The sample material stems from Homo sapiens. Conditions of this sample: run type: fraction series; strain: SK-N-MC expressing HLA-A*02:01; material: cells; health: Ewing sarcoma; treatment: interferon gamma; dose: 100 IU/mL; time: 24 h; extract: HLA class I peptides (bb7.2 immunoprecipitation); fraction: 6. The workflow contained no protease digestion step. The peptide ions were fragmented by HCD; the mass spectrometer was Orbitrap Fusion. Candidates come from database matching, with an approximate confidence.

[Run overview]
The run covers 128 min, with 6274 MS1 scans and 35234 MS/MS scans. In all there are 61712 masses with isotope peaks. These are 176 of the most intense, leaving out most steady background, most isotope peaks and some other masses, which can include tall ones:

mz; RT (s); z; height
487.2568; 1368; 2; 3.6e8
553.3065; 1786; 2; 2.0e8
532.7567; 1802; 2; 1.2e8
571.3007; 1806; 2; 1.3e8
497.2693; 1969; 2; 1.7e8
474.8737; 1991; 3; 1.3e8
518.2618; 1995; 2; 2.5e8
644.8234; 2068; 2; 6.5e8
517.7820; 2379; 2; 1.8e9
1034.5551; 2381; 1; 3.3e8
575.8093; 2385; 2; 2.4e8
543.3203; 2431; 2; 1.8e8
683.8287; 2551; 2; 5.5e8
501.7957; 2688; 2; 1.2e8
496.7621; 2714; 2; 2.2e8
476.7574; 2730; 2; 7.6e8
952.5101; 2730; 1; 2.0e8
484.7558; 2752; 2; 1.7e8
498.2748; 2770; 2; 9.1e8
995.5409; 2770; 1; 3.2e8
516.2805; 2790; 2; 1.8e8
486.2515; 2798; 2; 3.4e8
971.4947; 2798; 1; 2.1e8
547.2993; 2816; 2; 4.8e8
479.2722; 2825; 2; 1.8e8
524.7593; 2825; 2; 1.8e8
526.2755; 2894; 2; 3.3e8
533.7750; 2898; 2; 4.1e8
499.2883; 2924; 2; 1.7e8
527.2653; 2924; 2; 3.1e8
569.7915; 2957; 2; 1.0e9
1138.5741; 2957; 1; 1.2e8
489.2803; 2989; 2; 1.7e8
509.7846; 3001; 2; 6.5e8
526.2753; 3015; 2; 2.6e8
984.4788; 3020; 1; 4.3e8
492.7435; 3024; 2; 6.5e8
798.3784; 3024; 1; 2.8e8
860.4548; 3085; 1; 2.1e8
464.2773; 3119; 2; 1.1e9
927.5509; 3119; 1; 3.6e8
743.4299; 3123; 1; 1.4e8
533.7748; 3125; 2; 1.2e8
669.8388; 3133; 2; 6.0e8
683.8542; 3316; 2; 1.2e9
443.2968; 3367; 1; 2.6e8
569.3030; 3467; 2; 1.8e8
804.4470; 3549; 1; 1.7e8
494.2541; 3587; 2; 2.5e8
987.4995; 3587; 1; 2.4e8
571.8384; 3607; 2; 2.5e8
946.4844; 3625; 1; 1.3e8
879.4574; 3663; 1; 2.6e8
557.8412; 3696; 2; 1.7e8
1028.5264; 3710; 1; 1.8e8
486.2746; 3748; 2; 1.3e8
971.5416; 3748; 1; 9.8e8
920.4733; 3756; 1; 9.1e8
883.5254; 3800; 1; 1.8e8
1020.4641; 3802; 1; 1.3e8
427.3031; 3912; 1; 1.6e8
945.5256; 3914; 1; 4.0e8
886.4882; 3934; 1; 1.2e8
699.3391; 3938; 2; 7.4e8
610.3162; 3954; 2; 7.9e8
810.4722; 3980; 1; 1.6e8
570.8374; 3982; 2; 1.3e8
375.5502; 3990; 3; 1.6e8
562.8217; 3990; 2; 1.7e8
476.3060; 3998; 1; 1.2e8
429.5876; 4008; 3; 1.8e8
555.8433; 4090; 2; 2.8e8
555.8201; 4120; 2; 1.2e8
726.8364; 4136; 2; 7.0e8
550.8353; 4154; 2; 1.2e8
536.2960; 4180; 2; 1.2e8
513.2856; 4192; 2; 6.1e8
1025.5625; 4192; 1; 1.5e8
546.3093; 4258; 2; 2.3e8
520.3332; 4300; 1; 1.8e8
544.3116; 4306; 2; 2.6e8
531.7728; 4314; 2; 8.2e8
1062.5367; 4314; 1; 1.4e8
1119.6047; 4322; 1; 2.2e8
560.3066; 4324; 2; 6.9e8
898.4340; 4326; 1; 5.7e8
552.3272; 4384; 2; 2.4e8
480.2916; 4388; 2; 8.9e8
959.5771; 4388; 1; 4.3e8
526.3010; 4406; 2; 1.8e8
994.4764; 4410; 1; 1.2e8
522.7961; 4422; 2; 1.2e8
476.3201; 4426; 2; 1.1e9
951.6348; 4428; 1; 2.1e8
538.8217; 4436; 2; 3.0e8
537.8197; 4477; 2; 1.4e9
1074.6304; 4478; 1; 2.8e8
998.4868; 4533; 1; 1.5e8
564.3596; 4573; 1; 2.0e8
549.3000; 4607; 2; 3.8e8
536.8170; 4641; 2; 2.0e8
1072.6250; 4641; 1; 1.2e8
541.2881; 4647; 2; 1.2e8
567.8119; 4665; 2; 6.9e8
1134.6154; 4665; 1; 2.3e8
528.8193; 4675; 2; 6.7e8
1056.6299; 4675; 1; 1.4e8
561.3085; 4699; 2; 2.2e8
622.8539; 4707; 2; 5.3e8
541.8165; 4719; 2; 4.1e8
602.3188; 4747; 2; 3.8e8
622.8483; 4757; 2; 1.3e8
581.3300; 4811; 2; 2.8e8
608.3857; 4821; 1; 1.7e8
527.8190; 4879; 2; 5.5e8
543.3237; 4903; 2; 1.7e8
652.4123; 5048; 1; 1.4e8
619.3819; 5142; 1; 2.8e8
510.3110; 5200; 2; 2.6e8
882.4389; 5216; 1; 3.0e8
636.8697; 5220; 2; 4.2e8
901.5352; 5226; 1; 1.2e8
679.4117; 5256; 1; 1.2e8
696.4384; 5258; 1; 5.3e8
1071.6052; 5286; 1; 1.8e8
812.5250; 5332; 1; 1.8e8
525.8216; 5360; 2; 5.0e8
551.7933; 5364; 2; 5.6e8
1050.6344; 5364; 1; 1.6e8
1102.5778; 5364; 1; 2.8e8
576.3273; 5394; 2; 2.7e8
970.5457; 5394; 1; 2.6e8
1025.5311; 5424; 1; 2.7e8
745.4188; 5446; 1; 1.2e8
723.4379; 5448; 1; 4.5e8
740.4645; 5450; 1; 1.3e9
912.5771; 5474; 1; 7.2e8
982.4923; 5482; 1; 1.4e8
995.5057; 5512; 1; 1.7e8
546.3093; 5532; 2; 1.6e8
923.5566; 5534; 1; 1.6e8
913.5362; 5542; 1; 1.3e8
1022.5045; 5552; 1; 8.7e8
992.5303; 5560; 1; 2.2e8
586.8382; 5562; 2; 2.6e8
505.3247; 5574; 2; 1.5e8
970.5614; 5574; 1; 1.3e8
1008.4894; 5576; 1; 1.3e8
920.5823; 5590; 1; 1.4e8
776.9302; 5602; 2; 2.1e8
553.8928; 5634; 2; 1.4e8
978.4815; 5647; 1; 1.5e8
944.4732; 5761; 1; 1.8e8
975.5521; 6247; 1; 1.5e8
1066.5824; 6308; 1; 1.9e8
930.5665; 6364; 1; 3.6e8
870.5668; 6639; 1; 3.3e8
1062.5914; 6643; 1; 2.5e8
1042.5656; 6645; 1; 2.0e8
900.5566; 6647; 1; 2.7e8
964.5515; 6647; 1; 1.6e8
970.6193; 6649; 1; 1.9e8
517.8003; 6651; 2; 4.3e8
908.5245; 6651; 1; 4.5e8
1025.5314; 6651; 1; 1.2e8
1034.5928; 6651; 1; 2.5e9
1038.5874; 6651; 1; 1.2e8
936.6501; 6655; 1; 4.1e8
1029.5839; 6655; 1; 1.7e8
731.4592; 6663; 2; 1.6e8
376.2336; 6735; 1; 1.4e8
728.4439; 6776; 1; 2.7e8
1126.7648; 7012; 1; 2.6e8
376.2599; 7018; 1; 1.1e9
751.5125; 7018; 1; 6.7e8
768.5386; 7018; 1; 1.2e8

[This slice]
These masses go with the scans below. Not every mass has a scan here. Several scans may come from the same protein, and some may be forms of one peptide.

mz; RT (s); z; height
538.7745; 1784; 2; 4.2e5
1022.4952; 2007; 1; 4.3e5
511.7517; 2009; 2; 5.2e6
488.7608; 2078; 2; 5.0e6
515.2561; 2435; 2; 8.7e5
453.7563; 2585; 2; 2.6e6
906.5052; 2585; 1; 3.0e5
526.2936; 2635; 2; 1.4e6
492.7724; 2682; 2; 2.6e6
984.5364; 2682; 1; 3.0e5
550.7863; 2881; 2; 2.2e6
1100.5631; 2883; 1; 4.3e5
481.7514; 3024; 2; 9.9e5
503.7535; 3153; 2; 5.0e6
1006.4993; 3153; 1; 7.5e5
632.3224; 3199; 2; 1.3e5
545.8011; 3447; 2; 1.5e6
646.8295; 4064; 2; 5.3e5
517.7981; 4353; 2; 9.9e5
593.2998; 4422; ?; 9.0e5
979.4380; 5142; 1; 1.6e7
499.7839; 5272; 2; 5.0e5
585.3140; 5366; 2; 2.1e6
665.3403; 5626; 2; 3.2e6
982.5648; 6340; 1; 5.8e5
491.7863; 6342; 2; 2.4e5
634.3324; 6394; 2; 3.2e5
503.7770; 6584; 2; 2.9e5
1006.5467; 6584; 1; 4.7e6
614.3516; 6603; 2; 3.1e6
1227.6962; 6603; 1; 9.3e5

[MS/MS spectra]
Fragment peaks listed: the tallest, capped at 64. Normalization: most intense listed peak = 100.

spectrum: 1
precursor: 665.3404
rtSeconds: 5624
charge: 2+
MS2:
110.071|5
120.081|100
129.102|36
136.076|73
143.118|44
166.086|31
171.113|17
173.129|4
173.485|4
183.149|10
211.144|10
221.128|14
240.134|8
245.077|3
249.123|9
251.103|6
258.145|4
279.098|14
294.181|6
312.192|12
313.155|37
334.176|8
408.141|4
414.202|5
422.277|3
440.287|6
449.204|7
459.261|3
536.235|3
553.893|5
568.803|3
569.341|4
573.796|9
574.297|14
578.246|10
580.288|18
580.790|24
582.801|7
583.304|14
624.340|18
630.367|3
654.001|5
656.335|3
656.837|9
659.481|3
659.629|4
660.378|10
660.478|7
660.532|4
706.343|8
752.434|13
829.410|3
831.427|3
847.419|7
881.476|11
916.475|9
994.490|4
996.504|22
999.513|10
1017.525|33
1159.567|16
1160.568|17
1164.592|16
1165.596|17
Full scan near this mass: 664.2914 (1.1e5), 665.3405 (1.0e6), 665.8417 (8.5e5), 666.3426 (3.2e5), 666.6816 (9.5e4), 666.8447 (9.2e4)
Interpreted peaks: y1 +F at 166.086, y2 +F at 313.155, y3 +T at 414.202, y5 +PL at 624.340, y6 +K at 752.434, y7 +E at 881.476, y8 +D at 996.504, y9 +Y at 1159.567, y9^2 at 580.288, b2 +GL at 171.113, b3 +Y at 334.176, b4 +D at 449.204, b5 +E at 578.246, b6 +K at 706.343, b8 +PL at 916.475, b9 +T at 1017.525, b10 +F at 1164.592, b10^2 at 582.801, b9-H2O at 999.513, b10-H2O^2 at 573.796, a2 at 143.118, p-H2O^2 at 656.335, int PL-CO at 183.149, int PL at 211.144, int TF-CO at 221.128, int EK-H2O at 240.134, int DE at 245.077, int TF at 249.123, int YD-CO at 251.103, int EK at 258.145, int YD at 279.098, int PLT-H2O at 294.181, int PLT at 312.192, int YDE at 408.141, int KPLT at 440.287, int PLTF at 459.261, int YDEK at 536.235, immonium F at 120.081, immonium Y at 136.076, y9^2+i at 580.790, y9+i at 1160.568, b10+i at 1165.596
Peptide: GLYDEKPLTFF, 99%

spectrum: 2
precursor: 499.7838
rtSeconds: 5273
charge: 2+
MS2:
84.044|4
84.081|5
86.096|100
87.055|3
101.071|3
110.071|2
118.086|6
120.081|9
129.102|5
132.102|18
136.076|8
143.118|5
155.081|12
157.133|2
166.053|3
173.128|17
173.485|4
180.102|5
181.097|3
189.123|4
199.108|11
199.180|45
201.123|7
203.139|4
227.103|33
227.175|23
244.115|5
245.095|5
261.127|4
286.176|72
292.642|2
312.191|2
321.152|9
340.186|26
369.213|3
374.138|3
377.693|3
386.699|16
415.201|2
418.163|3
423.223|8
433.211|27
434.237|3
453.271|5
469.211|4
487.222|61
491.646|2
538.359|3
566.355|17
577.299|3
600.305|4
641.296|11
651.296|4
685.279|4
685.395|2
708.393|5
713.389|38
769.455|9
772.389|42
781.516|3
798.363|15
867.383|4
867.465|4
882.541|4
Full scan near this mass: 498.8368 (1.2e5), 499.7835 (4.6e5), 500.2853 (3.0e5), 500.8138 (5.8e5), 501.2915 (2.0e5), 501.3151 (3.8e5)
Interpreted peaks: y1 +L at 132.102, y2 +G at 189.123, y3 +P at 286.176, y4 +M[+15.9949] at 433.211, y7 +PEI at 772.389, b2 +LL at 227.175, b4 +PE at 453.271, b5 +I at 566.355, b6 +M[+15.9949] at 713.389, b8 +PG at 867.465, y4-CH4SO at 369.213, y4-H2O at 415.201, y7-CH4SO at 708.393, a2 at 199.180, a5 at 538.359, a6 at 685.395, int PG at 155.081, int PE-CO at 199.108, int PE at 227.103, int M[+15.9949]P at 245.095, int IM[+15.9949] at 261.127, int LPE at 340.186, int PEIM[+15.9949] at 487.222, int PEIM[+15.9949]PG at 641.296, immonium E-H2O at 84.044, immonium L/I at 86.096
Peptide: LLPEIM[+15.9949]PGL, 99%

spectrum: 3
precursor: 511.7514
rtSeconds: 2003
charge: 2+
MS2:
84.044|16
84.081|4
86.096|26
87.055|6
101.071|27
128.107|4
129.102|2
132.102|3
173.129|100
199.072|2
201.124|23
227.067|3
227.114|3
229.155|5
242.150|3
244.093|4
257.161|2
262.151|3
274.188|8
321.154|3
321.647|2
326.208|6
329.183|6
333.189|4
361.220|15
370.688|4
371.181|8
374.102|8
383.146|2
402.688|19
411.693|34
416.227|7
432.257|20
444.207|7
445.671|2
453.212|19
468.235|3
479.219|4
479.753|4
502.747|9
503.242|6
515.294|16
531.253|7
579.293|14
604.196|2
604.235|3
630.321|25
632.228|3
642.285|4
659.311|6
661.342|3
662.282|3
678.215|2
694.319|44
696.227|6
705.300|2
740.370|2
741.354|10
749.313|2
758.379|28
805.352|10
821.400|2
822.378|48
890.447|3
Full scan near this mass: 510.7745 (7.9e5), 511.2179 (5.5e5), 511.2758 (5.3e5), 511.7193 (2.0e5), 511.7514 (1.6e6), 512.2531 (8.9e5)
Interpreted peaks: y2 +RV at 274.188, y3 +S at 361.220, y4 +A at 432.257, y5 +M[+15.9949] at 579.293, y6 +D at 694.319, y7 +Q at 822.378, y7^2 at 411.693, y8^2 +L at 468.235, b2 +SL at 201.124, b3 +Q at 329.183, b4 +D at 444.207, b6 +M[+15.9949]A at 662.282, b7 +S at 749.313, b8^2 +R at 453.212, y2-NH3 at 257.161, y5-CH4SO at 515.294, y6-CH4SO at 630.321, y7-CH4SO at 758.379, y7-NH3 at 805.352, y7-H2O^2 at 402.688, a2 at 173.129, p-CH4SO^2 at 479.753, p-H2O^2 at 502.747, p-NH3^2 at 503.242, int LQ at 242.150, int QD at 244.093, immonium Q-NH3 at 84.044, immonium L/I at 86.096, immonium Q at 101.071
Peptide: SLQDM[+15.9949]ASRV, 99%

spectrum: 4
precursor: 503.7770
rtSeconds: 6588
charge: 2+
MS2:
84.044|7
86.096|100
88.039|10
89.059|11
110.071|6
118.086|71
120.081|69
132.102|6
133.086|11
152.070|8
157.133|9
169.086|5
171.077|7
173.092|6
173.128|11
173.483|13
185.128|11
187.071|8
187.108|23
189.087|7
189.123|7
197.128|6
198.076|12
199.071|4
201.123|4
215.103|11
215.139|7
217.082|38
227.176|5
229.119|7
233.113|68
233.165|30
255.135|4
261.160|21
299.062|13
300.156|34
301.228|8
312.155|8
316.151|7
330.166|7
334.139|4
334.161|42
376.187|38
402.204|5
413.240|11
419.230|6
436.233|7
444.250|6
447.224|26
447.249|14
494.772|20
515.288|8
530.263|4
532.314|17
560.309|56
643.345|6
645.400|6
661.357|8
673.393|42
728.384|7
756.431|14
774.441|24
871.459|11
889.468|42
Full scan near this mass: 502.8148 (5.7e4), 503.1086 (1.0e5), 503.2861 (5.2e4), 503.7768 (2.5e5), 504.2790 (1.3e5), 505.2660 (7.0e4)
Interpreted peaks: y1 +V at 118.086, y2 +D at 233.113, y3 +T at 334.161, y4 +L at 447.249, b2 +FL at 261.160, b3 +D at 376.187, b4 +A at 447.224, b5 +L at 560.309, b6 +L at 673.393, b7 +T at 774.441, b8 +D at 889.468, y2-H2O at 215.103, y3-H2O at 316.151, y7-H2O at 728.384, b7-H2O at 756.431, b8-H2O at 871.459, a2 at 233.165, a4 at 419.230, a5 at 532.314, a6 at 645.400, p-H2O^2 at 494.772, int AL-CO at 157.133, int AL at 185.128, int DA at 187.071, int TD-CO at 189.087, int LT-H2O at 197.128, int TD-H2O at 199.071, int LD-CO at 201.123, int LT at 215.139, int TD at 217.082, int LL at 227.176, int LD at 229.119, int LDA at 300.156, int LTD-H2O at 312.155, int LTD at 330.166, int LDAL at 413.240, immonium L/I at 86.096, immonium D at 88.039, immonium F at 120.081
Peptide: FLDALLTDV, 99%

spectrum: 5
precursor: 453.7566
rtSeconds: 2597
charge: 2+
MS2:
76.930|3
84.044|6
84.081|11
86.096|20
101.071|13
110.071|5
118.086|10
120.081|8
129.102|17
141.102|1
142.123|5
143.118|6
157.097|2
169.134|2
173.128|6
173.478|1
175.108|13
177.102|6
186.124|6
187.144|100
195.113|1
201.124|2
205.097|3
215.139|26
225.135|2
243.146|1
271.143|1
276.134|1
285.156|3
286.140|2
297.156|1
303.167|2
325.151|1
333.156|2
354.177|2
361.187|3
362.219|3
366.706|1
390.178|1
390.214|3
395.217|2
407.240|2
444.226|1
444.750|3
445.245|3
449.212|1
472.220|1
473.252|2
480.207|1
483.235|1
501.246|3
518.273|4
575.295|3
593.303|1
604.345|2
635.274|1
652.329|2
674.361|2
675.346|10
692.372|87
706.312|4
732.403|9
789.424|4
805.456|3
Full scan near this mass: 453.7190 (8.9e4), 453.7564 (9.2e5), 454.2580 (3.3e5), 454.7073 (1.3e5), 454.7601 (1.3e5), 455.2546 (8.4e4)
Interpreted peaks: y1 +V at 118.086, y2 +G at 175.108, y3 +Q at 303.167, y7 at 692.372, y8 +I at 805.456, b2 +TI at 215.139, b6 at 604.345, b7 +Q at 732.403, b7^2 at 366.706, b8 +G at 789.424, b8^2 at 395.217, y2-H2O at 157.097, y3-H2O at 285.156, y3-NH3 at 286.140, y7-NH3 at 675.346, a2 at 187.144, p-H2O^2 at 444.750, p-NH3^2 at 445.245, int GF-CO at 177.102, int GK at 186.124, int GF at 205.097, int GKG at 243.146, int FQ at 276.134, int GFQ at 333.156, int GFQG at 390.178, int GKGF at 390.214, immonium Q-NH3 at 84.044, immonium K-NH3 at 84.081, immonium L/I at 86.096, immonium Q at 101.071, immonium F at 120.081
Peptide: TIGKGFQGV, 99%

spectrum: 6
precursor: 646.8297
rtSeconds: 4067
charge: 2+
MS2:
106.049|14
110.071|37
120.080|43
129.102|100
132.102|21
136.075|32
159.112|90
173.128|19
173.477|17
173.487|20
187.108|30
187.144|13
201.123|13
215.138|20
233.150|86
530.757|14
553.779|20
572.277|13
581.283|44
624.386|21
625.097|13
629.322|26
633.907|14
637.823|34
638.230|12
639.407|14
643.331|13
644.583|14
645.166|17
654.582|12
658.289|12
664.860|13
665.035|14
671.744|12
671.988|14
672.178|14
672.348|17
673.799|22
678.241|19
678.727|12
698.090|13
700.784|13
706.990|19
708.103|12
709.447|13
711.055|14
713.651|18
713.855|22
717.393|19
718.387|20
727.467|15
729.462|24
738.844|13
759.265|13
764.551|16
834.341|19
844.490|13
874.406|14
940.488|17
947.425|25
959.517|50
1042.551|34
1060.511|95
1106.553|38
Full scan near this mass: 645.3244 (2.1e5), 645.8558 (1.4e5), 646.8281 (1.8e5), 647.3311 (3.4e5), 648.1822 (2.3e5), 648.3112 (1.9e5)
Interpreted peaks: y1 +L at 132.102, y2 +T at 233.150, y6 at 729.462, y7 +D at 844.490, y8 +D at 959.517, y9 +M[+15.9949] at 1106.553, y9^2 at 553.779, b2 +SV at 187.108, b6 at 678.241, b7 +R at 834.341, b8 +L at 947.425, b9 +L at 1060.511, b9^2 at 530.757, b10^2 +T at 581.283, y2-H2O at 215.138, y9-CH4SO at 1042.551, b10-H2O^2 at 572.277, a2 at 159.112, p-H2O^2 at 637.823
Peptide: SVM[+15.9949]DDNRLLTL, 99%

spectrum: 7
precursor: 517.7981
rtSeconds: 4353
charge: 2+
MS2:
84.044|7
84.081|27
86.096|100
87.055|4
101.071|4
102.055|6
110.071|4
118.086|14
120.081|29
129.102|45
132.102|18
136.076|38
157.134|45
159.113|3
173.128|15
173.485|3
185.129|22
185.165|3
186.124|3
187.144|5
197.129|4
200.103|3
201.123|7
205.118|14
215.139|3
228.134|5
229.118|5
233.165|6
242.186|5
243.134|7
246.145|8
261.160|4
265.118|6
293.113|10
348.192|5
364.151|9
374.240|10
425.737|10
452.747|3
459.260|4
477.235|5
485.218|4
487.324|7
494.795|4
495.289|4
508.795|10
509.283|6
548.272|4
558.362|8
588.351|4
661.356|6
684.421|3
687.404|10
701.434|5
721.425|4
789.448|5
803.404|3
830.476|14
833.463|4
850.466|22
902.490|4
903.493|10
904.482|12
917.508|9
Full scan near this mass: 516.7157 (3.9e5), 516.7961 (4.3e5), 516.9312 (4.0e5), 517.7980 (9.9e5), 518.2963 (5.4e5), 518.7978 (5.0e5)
Interpreted peaks: y1 +L at 132.102, y2 +N at 246.145, y3 +K at 374.240, y4 +L at 487.324, y5 +A at 558.362, y6 +E at 687.404, y7 +Y at 850.466, y7^2 at 425.737, b2 +AL at 185.129, b3 +Y at 348.192, b4 +E at 477.235, b5 +A at 548.272, b6 +L at 661.356, b7 +K at 789.448, b8 +N at 903.493, y2-H2O at 228.134, y2-NH3 at 229.118, a2 at 157.134, p-H2O^2 at 508.795, p-NH3^2 at 509.283, int LK at 242.186, int YE-CO at 265.118, int YE at 293.113, int YEA at 364.151, immonium E-H2O at 84.044, immonium K-NH3 at 84.081, immonium L/I at 86.096, immonium N at 87.055, immonium E at 102.055, immonium Y at 136.076
Peptide: ALYEALKNL, 99%

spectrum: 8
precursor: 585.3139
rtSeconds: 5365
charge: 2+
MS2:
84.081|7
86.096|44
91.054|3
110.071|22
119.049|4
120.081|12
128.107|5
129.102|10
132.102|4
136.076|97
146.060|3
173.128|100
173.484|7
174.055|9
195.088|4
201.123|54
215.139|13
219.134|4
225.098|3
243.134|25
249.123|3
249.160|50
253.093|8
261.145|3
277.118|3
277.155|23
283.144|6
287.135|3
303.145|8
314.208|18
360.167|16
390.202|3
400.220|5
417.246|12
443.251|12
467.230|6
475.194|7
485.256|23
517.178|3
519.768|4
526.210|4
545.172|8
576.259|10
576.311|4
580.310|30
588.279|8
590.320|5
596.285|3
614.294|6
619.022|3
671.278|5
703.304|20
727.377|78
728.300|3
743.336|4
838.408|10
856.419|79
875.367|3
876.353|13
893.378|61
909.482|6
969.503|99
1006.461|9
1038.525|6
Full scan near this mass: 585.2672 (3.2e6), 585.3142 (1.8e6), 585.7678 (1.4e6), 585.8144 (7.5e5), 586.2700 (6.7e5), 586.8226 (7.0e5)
Interpreted peaks: y1 +L at 132.102, y2 +E at 261.145, y3 +R at 417.246, y4 +Y at 580.310, y5 +F at 727.377, y6 +E at 856.419, y7 +L at 969.503, y7^2 at 485.256, b2 +SI at 201.123, b3 +L at 314.208, b4 +E at 443.251, b5 +F at 590.320, b7 +YR at 909.482, b8 +E at 1038.525, b8^2 at 519.768, y2-H2O at 243.134, y3-NH3 at 400.220, y6-H2O at 838.408, a2 at 173.128, p-H2O^2 at 576.311, int EF-CO at 249.123, int EF at 277.118, int LEF at 390.202, int EFYR at 596.285, immonium L/I at 86.096, immonium F at 120.081, immonium Y at 136.076
Peptide: SILEFYREL, 99%

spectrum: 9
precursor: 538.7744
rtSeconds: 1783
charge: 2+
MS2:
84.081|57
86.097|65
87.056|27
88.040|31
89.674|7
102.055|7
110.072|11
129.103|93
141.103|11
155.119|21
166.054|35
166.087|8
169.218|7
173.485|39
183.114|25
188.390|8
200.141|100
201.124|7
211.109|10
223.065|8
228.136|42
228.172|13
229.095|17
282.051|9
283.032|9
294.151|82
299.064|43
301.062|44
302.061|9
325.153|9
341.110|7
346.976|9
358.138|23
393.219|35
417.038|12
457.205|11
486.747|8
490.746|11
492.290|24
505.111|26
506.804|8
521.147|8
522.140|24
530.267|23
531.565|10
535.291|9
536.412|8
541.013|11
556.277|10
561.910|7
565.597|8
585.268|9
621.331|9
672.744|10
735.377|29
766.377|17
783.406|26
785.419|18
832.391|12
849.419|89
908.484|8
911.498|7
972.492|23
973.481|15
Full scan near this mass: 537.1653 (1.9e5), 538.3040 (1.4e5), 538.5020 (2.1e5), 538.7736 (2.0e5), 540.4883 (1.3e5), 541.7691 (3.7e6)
Interpreted peaks: y1 +M[+15.9949] at 166.054, y2 +K at 294.151, y3 +V at 393.219, y4 +V at 492.290, y5 +E at 621.331, y6 +N at 735.377, y7 +N at 849.419, b2 +NL at 228.136, b5 +NNE at 585.268, b7 +VV at 783.406, b8 +K at 911.498, y7-CH4SO at 785.419, y7-NH3 at 832.391, b2-NH3 at 211.109, b3-NH3 at 325.153, b7-NH3 at 766.377, a1 at 87.056, a2 at 200.141, p-NH3^2 at 530.267, int VK at 228.172, int NN at 229.095, int NNE at 358.138, int NNEV at 457.205, immonium K-NH3 at 84.081, immonium L/I at 86.097, immonium E at 102.055
Peptide: NLNNEVVKM[+15.9949], 99%

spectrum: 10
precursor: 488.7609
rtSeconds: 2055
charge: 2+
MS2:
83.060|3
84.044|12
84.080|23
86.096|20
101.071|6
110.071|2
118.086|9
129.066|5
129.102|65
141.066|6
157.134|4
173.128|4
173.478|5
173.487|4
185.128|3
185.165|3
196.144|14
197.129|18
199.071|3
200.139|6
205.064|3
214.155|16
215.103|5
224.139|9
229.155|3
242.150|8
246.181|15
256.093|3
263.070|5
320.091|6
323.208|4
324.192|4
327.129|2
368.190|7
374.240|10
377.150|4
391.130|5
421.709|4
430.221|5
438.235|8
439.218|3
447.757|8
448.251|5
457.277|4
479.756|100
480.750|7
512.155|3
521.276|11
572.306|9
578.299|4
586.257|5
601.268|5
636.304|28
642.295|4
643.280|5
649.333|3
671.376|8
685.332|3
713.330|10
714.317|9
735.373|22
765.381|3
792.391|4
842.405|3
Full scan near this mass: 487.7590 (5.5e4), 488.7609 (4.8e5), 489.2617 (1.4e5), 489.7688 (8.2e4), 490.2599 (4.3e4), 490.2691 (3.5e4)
Interpreted peaks: y1 +V at 118.086, y2 +K at 246.181, y4 +GA at 374.240, y5 +M[+15.9949] at 521.276, y6 +D at 636.304, y7 +V at 735.373, y7^2 at 368.190, b2 +QL at 242.150, b8^2 at 430.221, y2-NH3 at 229.155, y5-CH4SO at 457.277, y6-CH4SO at 572.306, y7-CH4SO at 671.376, b2-H2O at 224.139, b3-H2O at 323.208, b3-NH3 at 324.192, b4-H2O at 438.235, b4-NH3 at 439.218, b5-NH3 at 586.257, b6-H2O at 642.295, b6-NH3 at 643.280, b7-H2O at 713.330, b7-NH3 at 714.317, b8-NH3 at 842.405, b8-NH3^2 at 421.709, a1 at 101.071, a2 at 214.155, p-H2O^2 at 479.756, int GA at 129.066, int AK at 200.139, int M[+15.9949]G at 205.064, int VD at 215.103, int DM[+15.9949] at 263.070, int DM[+15.9949]G at 320.091, int DM[+15.9949]GA at 391.130, immonium Q-NH3 at 84.044, immonium K-NH3 at 84.080, immonium L/I at 86.096
Peptide: QLVDM[+15.9949]GAKV, 99%

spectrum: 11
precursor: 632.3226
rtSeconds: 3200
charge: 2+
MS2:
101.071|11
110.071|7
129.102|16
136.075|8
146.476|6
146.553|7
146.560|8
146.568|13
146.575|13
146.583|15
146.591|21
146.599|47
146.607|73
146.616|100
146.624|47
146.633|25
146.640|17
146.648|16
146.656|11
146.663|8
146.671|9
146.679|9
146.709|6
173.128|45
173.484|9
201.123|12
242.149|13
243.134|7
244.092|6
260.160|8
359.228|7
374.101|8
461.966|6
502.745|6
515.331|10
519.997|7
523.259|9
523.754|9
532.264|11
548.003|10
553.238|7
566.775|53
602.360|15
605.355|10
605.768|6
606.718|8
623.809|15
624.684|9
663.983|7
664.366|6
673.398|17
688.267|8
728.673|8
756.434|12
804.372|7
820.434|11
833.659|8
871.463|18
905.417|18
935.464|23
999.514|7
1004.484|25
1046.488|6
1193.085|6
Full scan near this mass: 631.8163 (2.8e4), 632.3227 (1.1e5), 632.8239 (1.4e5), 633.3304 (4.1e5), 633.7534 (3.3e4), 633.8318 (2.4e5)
Relative to scan 3, the neutral mass is about 241.14 Da heavier. The peaks in common include scan 3's b2. Shifted by that mass: scan 3's y2 to 515.331 (y4 here), y3 to 602.360 (y5 here), y4 to 673.398 (y6 here), y5 to 820.434 (y7 here), y6 to 935.464 (y8 here).
Interpreted peaks: y2 +QL at 260.160, y3 +V at 359.228, y4 +R at 515.331, y5 +S at 602.360, y6 +A at 673.398, y7 +M[+15.9949] at 820.434, y8 +D at 935.464, y9^2 +Q at 532.264, b2 +SL at 201.123, b8 at 905.417, b9 +V at 1004.484, b9^2 at 502.745, b10^2 +Q at 566.775, y2-H2O at 242.149, y2-NH3 at 243.134, y7-CH4SO at 756.434, y8-CH4SO at 871.463, y9-NH3 at 1046.488, y9-H2O^2 at 523.259, y9-NH3^2 at 523.754, a2 at 173.128, p-NH3^2 at 623.809, immonium Q at 101.071
Peptide: SLQDM[+15.9949]ASRVQL, 99%

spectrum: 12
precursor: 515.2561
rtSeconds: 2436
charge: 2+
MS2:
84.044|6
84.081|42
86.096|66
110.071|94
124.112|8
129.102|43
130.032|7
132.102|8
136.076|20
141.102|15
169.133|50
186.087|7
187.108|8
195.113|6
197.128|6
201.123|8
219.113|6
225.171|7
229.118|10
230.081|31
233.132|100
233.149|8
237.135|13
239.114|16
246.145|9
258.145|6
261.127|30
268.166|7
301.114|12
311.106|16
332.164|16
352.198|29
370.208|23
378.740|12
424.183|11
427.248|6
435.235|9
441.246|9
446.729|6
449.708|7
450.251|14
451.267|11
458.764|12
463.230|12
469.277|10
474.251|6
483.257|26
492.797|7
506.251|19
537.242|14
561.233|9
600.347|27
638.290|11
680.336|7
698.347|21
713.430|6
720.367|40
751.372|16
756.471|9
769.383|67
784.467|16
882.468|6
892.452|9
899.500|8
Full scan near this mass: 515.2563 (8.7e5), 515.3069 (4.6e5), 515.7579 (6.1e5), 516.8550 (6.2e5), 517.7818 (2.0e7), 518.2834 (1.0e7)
Interpreted peaks: y1 +L at 132.102, y2 +T at 233.149, y3 +H at 370.208, y4 +V at 469.277, y6 +ND at 698.347, y7 +A at 769.383, y8 +I at 882.468, b2 +M[+15.9949]I at 261.127, b3 +A at 332.164, b5 +ND at 561.233, b8^2 +VHT at 449.708, y3-H2O at 352.198, y4-H2O at 451.267, y6-H2O at 680.336, y7-H2O at 751.372, b2-CH4SO at 197.128, b3-CH4SO at 268.166, a2 at 233.132, p-CH4SO^2 at 483.257, p-H2O^2 at 506.251, int AN at 186.087, int VH at 237.135, int HT at 239.114, int AND at 301.114, immonium L/I at 86.096, immonium H at 110.071
Peptide: M[+15.9949]IANDVHTL, 99%

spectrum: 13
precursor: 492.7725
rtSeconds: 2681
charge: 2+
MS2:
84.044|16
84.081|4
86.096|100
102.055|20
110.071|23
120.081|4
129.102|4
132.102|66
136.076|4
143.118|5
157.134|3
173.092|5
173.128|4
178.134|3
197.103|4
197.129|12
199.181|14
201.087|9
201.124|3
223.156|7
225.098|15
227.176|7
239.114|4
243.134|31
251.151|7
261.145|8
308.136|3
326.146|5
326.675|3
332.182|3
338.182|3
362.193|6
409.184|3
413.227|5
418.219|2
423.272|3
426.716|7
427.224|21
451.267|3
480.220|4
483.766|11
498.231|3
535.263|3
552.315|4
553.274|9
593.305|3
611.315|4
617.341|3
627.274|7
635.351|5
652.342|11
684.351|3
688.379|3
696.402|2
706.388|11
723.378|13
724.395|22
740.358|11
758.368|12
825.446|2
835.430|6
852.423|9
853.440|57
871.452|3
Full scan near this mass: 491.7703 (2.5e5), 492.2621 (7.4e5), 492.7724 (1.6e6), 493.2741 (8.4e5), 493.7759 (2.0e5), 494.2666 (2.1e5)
Interpreted peaks: y1 +L at 132.102, y2 +E at 261.145, y3 +A at 332.182, y7 at 758.368, y8 +L at 871.452, b2 +LL at 227.176, b4 +SH at 451.267, b5 +T at 552.315, b7 +TA at 724.395, b8 +E at 853.440, b8^2 at 427.224, y2-H2O at 243.134, y7-H2O at 740.358, b6-H2O at 635.351, b7-H2O at 706.388, b8-H2O at 835.430, b8-H2O^2 at 418.219, a2 at 199.181, a4 at 423.272, a7 at 696.402, a8 at 825.446, p-H2O^2 at 483.766, int TA at 173.092, int LS-CO at 173.128, int SH-CO at 197.103, int AE at 201.087, int LS at 201.124, int SH at 225.098, int HT at 239.114, int SHT-H2O at 308.136, int SHT at 326.146, int LSH at 338.182, immonium E-H2O at 84.044, immonium L/I at 86.096, immonium E at 102.055, immonium H at 110.071
Peptide: LLSHTTAEL, 99%

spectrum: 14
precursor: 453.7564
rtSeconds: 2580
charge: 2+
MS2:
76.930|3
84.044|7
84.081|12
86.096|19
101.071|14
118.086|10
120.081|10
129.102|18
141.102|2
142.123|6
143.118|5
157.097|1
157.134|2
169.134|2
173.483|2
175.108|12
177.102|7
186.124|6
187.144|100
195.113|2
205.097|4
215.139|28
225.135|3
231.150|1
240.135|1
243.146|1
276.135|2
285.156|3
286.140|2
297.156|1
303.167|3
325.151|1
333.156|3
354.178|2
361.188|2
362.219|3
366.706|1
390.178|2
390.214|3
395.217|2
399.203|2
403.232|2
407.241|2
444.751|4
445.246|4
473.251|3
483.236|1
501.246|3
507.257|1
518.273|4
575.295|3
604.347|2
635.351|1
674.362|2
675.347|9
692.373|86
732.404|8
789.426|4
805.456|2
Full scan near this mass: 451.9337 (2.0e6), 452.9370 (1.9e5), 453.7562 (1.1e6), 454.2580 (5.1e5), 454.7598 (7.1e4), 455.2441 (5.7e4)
The same precursor as scan 5 and at about the same time. Shared peaks include scan 5's b7^2, b8, b8^2, y1, y2, y3, y7 and y8.
Interpreted peaks: y1 +V at 118.086, y2 +G at 175.108, y3 +Q at 303.167, y5 +GF at 507.257, y6 +K at 635.351, y7 +G at 692.373, y8 +I at 805.456, y8^2 at 403.232, b2 +TI at 215.139, b6 at 604.347, b7 +Q at 732.404, b7^2 at 366.706, b8 +G at 789.426, b8^2 at 395.217, y2-H2O at 157.097, y3-H2O at 285.156, y3-NH3 at 286.140, y7-NH3 at 675.347, a2 at 187.144, p-H2O^2 at 444.751, p-NH3^2 at 445.246, int GF-CO at 177.102, int GK at 186.124, int GF at 205.097, int GKG at 243.146, int FQ at 276.135, int GFQ at 333.156, int GFQG at 390.178, int GKGF at 390.214, immonium Q-NH3 at 84.044, immonium K-NH3 at 84.081, immonium L/I at 86.096, immonium Q at 101.071, immonium F at 120.081
Peptide: TIGKGFQGV, 99%

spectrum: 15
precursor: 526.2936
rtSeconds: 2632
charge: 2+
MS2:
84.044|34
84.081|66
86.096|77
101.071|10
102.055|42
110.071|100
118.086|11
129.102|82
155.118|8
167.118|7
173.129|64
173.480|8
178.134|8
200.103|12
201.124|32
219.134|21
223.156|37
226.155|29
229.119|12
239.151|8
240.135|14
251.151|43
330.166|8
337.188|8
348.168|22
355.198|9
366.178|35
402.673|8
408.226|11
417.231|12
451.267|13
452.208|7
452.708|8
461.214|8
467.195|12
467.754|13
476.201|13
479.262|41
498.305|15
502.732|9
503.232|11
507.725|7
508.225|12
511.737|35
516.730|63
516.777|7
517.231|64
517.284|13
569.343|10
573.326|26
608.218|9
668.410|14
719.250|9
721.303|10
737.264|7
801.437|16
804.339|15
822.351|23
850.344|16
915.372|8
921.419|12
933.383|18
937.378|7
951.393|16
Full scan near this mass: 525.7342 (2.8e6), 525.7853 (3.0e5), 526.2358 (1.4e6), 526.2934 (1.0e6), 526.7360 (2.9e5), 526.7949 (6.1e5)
Interpreted peaks: y1 +V at 118.086, y2 +T at 219.134, y5 +PKE at 573.326, y7 +DI at 801.437, b2 +HL at 251.151, b3 +D at 366.178, b4 +I at 479.262, b4^2 at 240.135, b7^2 +PKE at 417.231, b8^2 +T at 467.754, y2-H2O at 201.124, y3-H2O at 330.166, b3-H2O at 348.168, b7-H2O^2 at 408.226, a2 at 223.156, a4 at 451.267, p-H2O^2 at 517.284, int PKE-H2O at 337.188, int PKE at 355.198, immonium E-H2O at 84.044, immonium K-NH3 at 84.081, immonium L/I at 86.096, immonium E at 102.055, immonium H at 110.071
Peptide: HLDIPKETV, 99%

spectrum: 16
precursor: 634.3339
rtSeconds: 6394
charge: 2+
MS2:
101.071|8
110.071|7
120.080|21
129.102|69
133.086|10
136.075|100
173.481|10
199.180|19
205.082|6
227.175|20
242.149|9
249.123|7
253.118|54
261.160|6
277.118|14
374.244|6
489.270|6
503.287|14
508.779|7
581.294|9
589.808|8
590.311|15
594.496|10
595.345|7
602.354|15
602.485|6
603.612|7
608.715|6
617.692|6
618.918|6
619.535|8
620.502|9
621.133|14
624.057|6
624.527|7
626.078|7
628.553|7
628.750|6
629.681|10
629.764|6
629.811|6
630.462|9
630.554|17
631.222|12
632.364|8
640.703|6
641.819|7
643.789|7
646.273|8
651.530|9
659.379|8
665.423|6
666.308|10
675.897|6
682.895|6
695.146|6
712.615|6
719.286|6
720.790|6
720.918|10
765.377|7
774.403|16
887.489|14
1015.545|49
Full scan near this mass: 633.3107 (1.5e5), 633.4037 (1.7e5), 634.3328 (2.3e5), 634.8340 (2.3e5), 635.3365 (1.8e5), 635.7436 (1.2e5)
Interpreted peaks: y2 +YA at 253.118, y6 at 666.308, y7 +V at 765.377, b2 +LL at 227.175, b3 +F at 374.244, b4 +E at 503.287, b5 +V at 602.354, b6 +G at 659.379, b7 +D at 774.403, b8 +L at 887.489, b9 +Q at 1015.545, a2 at 199.180, int LQ at 242.149, int FE-CO at 249.123, int LF at 261.160, int FE at 277.118, int LFEV at 489.270, immonium Q at 101.071, immonium F at 120.080, immonium Y at 136.075
Peptide: LLFEVGDLQYA, 99%

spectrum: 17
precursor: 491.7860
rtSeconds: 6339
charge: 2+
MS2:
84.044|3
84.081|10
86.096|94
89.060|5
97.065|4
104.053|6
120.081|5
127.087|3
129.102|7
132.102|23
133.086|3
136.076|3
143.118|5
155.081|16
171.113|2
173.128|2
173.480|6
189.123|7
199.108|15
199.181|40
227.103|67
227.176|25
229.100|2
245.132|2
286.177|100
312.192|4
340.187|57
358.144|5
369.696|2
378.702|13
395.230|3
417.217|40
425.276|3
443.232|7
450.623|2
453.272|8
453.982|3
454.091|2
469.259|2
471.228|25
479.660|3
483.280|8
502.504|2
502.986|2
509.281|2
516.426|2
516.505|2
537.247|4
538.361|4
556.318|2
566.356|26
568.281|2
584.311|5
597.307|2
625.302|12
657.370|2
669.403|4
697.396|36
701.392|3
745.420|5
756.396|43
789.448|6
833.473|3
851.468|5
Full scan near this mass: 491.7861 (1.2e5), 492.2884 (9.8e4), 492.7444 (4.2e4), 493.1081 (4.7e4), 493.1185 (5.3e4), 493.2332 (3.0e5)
Compared with scan 2, this peptide measures about 16.00 Da lighter. Recurring here: that scan's b2, b4, b5, y1, y2 and y3. Shifted by that mass: that scan's b6 to 697.396, b8 to 851.468, y4 to 417.217, y7 to 756.396.
Interpreted peaks: y1 +L at 132.102, y2 +G at 189.123, y3 +P at 286.177, y4 +M at 417.217, y7 +PEI at 756.396, b2 +LL at 227.176, b4 +PE at 453.272, b5 +I at 566.356, b6 +M at 697.396, b8 +PG at 851.468, y2-H2O at 171.113, a2 at 199.181, a4 at 425.276, a5 at 538.361, a6 at 669.403, int PG-CO at 127.087, int PG at 155.081, int PE-CO at 199.108, int PE at 227.103, int MP at 229.100, int IM at 245.132, int LPE at 340.187, int PEIM at 471.228, int PEIMP at 568.281, int PEIMPG at 625.302, immonium E-H2O at 84.044, immonium L/I at 86.096, immonium M at 104.053
Peptide: LLPEIMPGL, 99%

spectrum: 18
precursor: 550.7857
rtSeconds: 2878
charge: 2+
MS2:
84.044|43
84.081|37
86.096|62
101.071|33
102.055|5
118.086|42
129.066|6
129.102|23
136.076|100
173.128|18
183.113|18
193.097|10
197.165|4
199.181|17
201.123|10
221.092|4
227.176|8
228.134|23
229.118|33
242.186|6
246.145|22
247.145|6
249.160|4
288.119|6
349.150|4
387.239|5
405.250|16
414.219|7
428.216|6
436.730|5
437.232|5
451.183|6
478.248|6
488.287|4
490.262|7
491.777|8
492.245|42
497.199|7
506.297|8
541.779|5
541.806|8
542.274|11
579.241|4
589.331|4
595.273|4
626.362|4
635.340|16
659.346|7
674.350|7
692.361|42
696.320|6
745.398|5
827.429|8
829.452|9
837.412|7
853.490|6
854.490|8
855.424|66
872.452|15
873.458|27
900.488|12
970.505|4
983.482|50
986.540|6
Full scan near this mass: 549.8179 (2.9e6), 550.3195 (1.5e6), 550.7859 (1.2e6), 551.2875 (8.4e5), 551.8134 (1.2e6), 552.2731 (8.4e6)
Interpreted peaks: y1 +V at 118.086, y2 +Q at 246.145, y5 +EGY at 595.273, y6 +T at 696.320, b2 +KL at 242.186, b3 +Y at 405.250, b4 +T at 506.297, b5 +E at 635.340, b6 +G at 692.361, b7 +Y at 855.424, b7^2 at 428.216, b8 +Q at 983.482, b8^2 at 492.245, y2-H2O at 228.134, y2-NH3 at 229.118, b3-H2O at 387.239, b4-H2O at 488.287, b6-H2O at 674.350, b7-H2O at 837.412, a7 at 827.429, p-H2O^2 at 541.779, p-NH3^2 at 542.274, int GY-CO at 193.097, int GY at 221.092, int TEG at 288.119, int GYQ at 349.150, int YTEG at 451.183, immonium E-H2O at 84.044, immonium K-NH3 at 84.081, immonium L/I at 86.096, immonium Q at 101.071, immonium E at 102.055, immonium Y at 136.076
Peptide: KLYTEGYQV, 99%

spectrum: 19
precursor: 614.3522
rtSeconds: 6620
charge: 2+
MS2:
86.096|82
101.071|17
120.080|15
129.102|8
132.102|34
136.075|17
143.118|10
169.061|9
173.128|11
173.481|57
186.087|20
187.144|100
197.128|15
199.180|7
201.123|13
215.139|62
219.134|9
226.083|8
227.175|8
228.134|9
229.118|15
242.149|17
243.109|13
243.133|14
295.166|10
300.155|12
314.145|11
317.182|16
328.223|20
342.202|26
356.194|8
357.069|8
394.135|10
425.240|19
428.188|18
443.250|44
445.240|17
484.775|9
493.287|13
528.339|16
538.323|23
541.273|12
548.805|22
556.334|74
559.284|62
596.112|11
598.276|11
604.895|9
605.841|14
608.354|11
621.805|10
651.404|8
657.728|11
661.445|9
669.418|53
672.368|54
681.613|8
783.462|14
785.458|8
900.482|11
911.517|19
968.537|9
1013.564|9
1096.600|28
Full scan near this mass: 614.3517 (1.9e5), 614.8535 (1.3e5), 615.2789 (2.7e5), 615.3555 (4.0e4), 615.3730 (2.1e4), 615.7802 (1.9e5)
Interpreted peaks: y1 +L at 132.102, y3 +GQ at 317.182, y4 +Q at 445.240, y5 +N at 559.284, y6 +L at 672.368, y7 +I at 785.458, y8 +D at 900.482, y9 +L at 1013.564, b2 +TL at 215.139, b3 +L at 328.223, b4 +D at 443.250, b5 +I at 556.334, b6 +L at 669.418, b7 +N at 783.462, b8 +Q at 911.517, b9 +G at 968.537, b10 +Q at 1096.600, y2-H2O at 242.149, y2-NH3 at 243.133, y3-NH3 at 300.155, b2-H2O at 197.128, b4-H2O at 425.240, b5-H2O at 538.323, b6-H2O at 651.404, a2 at 187.144, a5 at 528.339, p-NH3^2 at 605.841, int QG at 186.087, int LL-CO at 199.180, int LD-CO at 201.123, int LL at 227.175, int LN at 228.134, int LD at 229.118, int NQ at 243.109, int QGQ at 314.145, int LLD at 342.202, int LNQ at 356.194, int NQGQ at 428.188, immonium L/I at 86.096, immonium Q at 101.071
Peptide: TLLDILNQGQL, 99%

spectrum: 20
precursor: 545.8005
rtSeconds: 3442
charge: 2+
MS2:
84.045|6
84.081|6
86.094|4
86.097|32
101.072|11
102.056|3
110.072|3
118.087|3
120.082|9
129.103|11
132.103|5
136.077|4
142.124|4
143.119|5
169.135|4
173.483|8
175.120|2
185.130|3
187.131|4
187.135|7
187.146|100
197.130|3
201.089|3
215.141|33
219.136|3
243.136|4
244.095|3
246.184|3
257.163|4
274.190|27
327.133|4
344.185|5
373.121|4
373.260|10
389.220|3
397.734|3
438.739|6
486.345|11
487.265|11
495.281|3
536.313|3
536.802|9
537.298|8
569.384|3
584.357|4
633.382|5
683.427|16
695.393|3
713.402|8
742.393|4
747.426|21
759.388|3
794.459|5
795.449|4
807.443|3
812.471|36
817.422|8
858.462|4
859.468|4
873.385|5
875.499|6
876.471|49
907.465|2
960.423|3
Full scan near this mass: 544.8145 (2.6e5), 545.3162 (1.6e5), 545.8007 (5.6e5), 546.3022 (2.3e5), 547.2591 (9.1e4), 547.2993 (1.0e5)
Interpreted peaks: y1 +V at 118.087, y2 +R at 274.190, y3 +V at 373.260, y4 +L at 486.345, y5 +M[+15.9949] at 633.382, y6 +N at 747.426, y7 +E at 876.471, y7^2 at 438.739, y8^2 +L at 495.281, b2 +TL at 215.141, b3 +E at 344.185, b7 at 817.422, b8^2 +R at 487.265, y2-NH3 at 257.163, y5-CH4SO at 569.384, y6-CH4SO at 683.427, y7-CH4SO at 812.471, y7-H2O at 858.462, b2-H2O at 197.130, a2 at 187.146, p-H2O^2 at 536.802, p-NH3^2 at 537.298, int LE at 243.136, int EN at 244.095, immonium E-H2O at 84.045, immonium L/I at 86.097, immonium E at 102.056, y7-H2O+i at 859.468
Peptide: TLENM[+15.9949]LVRV, 99%

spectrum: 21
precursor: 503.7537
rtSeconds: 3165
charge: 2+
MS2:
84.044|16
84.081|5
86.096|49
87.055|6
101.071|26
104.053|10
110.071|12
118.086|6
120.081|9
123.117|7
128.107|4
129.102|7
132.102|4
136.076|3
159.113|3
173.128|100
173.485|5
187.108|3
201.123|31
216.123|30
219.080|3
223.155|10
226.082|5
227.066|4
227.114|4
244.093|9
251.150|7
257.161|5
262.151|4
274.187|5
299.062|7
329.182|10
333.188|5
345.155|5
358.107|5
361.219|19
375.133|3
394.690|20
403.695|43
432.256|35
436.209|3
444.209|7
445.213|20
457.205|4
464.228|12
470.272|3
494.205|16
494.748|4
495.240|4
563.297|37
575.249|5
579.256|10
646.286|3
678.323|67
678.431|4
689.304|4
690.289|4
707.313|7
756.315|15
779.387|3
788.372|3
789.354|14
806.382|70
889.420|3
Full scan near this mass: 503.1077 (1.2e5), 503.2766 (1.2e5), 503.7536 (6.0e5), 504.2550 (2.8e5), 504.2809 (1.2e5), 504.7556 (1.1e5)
Against scan 3, this peptide measures about 16.00 Da lighter. Recurring here: that scan's b2, b3, b4, y2, y3 and y4. Moved by the same mass, divided by the ion's charge: that scan's b6 to 646.286, b8^2 to 445.213, y5 to 563.297, y6 to 678.323, y7 to 806.382.
Interpreted peaks: y1 +V at 118.086, y2 +R at 274.187, y3 +S at 361.219, y4 +A at 432.256, y5 +M at 563.297, y6 +D at 678.323, y7 +Q at 806.382, y7^2 at 403.695, b2 +SL at 201.123, b3 +Q at 329.182, b4 +D at 444.209, b5 +M at 575.249, b6 +A at 646.286, b8 +SR at 889.420, b8^2 at 445.213, y2-NH3 at 257.161, y7-H2O at 788.372, y7-NH3 at 789.354, y7-H2O^2 at 394.690, b8-H2O^2 at 436.209, a2 at 173.128, p-H2O^2 at 494.748, p-NH3^2 at 495.240, int QD at 244.093, int QDM at 375.133, immonium Q-NH3 at 84.044, immonium L/I at 86.096, immonium Q at 101.071, immonium M at 104.053
Peptide: SLQDMASRV, 99%

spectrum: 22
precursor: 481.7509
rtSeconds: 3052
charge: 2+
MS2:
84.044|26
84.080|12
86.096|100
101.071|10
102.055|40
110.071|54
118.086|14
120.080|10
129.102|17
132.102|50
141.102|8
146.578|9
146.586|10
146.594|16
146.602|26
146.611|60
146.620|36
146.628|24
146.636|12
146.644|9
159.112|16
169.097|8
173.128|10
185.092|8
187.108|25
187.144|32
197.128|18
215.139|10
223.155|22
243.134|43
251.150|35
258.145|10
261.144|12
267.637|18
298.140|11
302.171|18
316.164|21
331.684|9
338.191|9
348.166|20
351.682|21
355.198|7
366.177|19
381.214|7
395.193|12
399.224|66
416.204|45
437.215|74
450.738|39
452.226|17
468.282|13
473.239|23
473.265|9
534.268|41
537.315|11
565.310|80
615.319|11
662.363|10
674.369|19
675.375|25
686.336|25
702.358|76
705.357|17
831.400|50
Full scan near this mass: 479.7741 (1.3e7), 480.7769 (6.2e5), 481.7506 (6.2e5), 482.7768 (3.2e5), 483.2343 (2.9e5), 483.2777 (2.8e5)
Interpreted peaks: y1 +L at 132.102, y2 +E at 261.144, b2 +HL at 251.150, b3 +D at 366.177, b4 +A at 437.215, b5 +P at 534.268, b5^2 at 267.637, b6^2 +P at 316.164, b7 +A at 702.358, b7^2 at 351.682, b8 +E at 831.400, b8^2 at 416.204, y2-H2O at 243.134, b3-H2O at 348.166, a2 at 223.155, p-NH3^2 at 473.239, int AP-CO at 141.102, int AP at 169.097, int PAE at 298.140, int PPAE at 395.193, immonium E-H2O at 84.044, immonium L/I at 86.096, immonium E at 102.055, immonium H at 110.071
Peptide: HLDAPPAEL, 99%

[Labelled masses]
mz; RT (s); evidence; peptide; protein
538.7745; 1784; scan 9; NLNNEVVKM[+15.9949]; SRFBP1
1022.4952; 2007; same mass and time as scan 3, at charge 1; SLQDM[+15.9949]ASRV; COPS3
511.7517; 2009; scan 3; SLQDM[+15.9949]ASRV; COPS3
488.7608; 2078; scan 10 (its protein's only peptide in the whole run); QLVDM[+15.9949]GAKV; MCPH1 (rests on one peptide)
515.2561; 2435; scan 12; M[+15.9949]IANDVHTL; APOL4
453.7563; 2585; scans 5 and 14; TIGKGFQGV; MRPL3
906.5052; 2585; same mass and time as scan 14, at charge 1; TIGKGFQGV; MRPL3
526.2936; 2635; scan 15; HLDIPKETV; ATAD5
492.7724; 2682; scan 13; LLSHTTAEL; ZMYM2
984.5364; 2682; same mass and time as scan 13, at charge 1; LLSHTTAEL; ZMYM2
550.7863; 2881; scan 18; KLYTEGYQV; NDUFS2
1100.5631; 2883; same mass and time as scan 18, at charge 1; KLYTEGYQV; NDUFS2
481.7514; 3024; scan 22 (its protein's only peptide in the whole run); HLDAPPAEL; SLU7 (rests on one peptide)
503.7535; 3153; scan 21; SLQDMASRV; COPS3
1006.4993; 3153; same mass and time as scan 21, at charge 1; SLQDMASRV; COPS3
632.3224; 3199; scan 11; SLQDM[+15.9949]ASRVQL; COPS3
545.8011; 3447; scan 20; TLENM[+15.9949]LVRV; ZMYM2
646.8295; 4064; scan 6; SVM[+15.9949]DDNRLLTL; DNAH10
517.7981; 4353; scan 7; ALYEALKNL; APOL4
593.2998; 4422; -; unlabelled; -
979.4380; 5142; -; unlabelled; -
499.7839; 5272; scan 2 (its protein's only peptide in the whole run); LLPEIM[+15.9949]PGL; CLASP2 (rests on one peptide)
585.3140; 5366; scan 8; SILEFYREL; MRPL3
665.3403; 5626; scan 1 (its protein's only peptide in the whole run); GLYDEKPLTFF; NRDE2 (rests on one peptide)
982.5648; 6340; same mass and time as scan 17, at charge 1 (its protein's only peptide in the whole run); LLPEIMPGL; CLASP2 (rests on one peptide)
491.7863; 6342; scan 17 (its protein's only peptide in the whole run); LLPEIMPGL; CLASP2 (rests on one peptide)
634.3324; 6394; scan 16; LLFEVGDLQYA; DNAH10
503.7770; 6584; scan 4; FLDALLTDV; ATAD5
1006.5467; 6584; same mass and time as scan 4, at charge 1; FLDALLTDV; ATAD5
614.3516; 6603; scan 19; TLLDILNQGQL; GLYR1
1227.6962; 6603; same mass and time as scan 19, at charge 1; TLLDILNQGQL; GLYR1

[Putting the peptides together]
- Scans 3, 11 and 21: 2 peptides of COP9 signalosome complex subunit 3 (COPS3, Q9UNS2). These scans cover residues 318-328 of its 423 residues.
- Scans 4 and 15: 2 peptides of ATPase family AAA domain-containing protein 5 (ATAD5, Q96QE3). These scans cover residues 1658-1666 and 1828-1836 of its 1844 residues.
- Scans 5, 8 and 14: 2 peptides of Large ribosomal subunit protein uL3m (MRPL3, P09001). These scans cover residues 160-168 and 210-218 of its 348 residues.
- Scans 6 and 16: 2 peptides of Dynein axonemal heavy chain 10 (DNAH10, Q8IVF4). These scans cover residues 2203-2213 and 2227-2237 of its 4471 residues.
- Scans 7 and 12: 2 peptides of Apolipoprotein L4 (APOL4, Q9BPW4). These scans cover residues 78-86 and 242-250 of its 351 residues.
- Scans 13 and 20: 2 peptides of Zinc finger MYM-type protein 2 (ZMYM2, Q9UBW7). These scans cover residues 1110-1118 and 1350-1358 of its 1377 residues.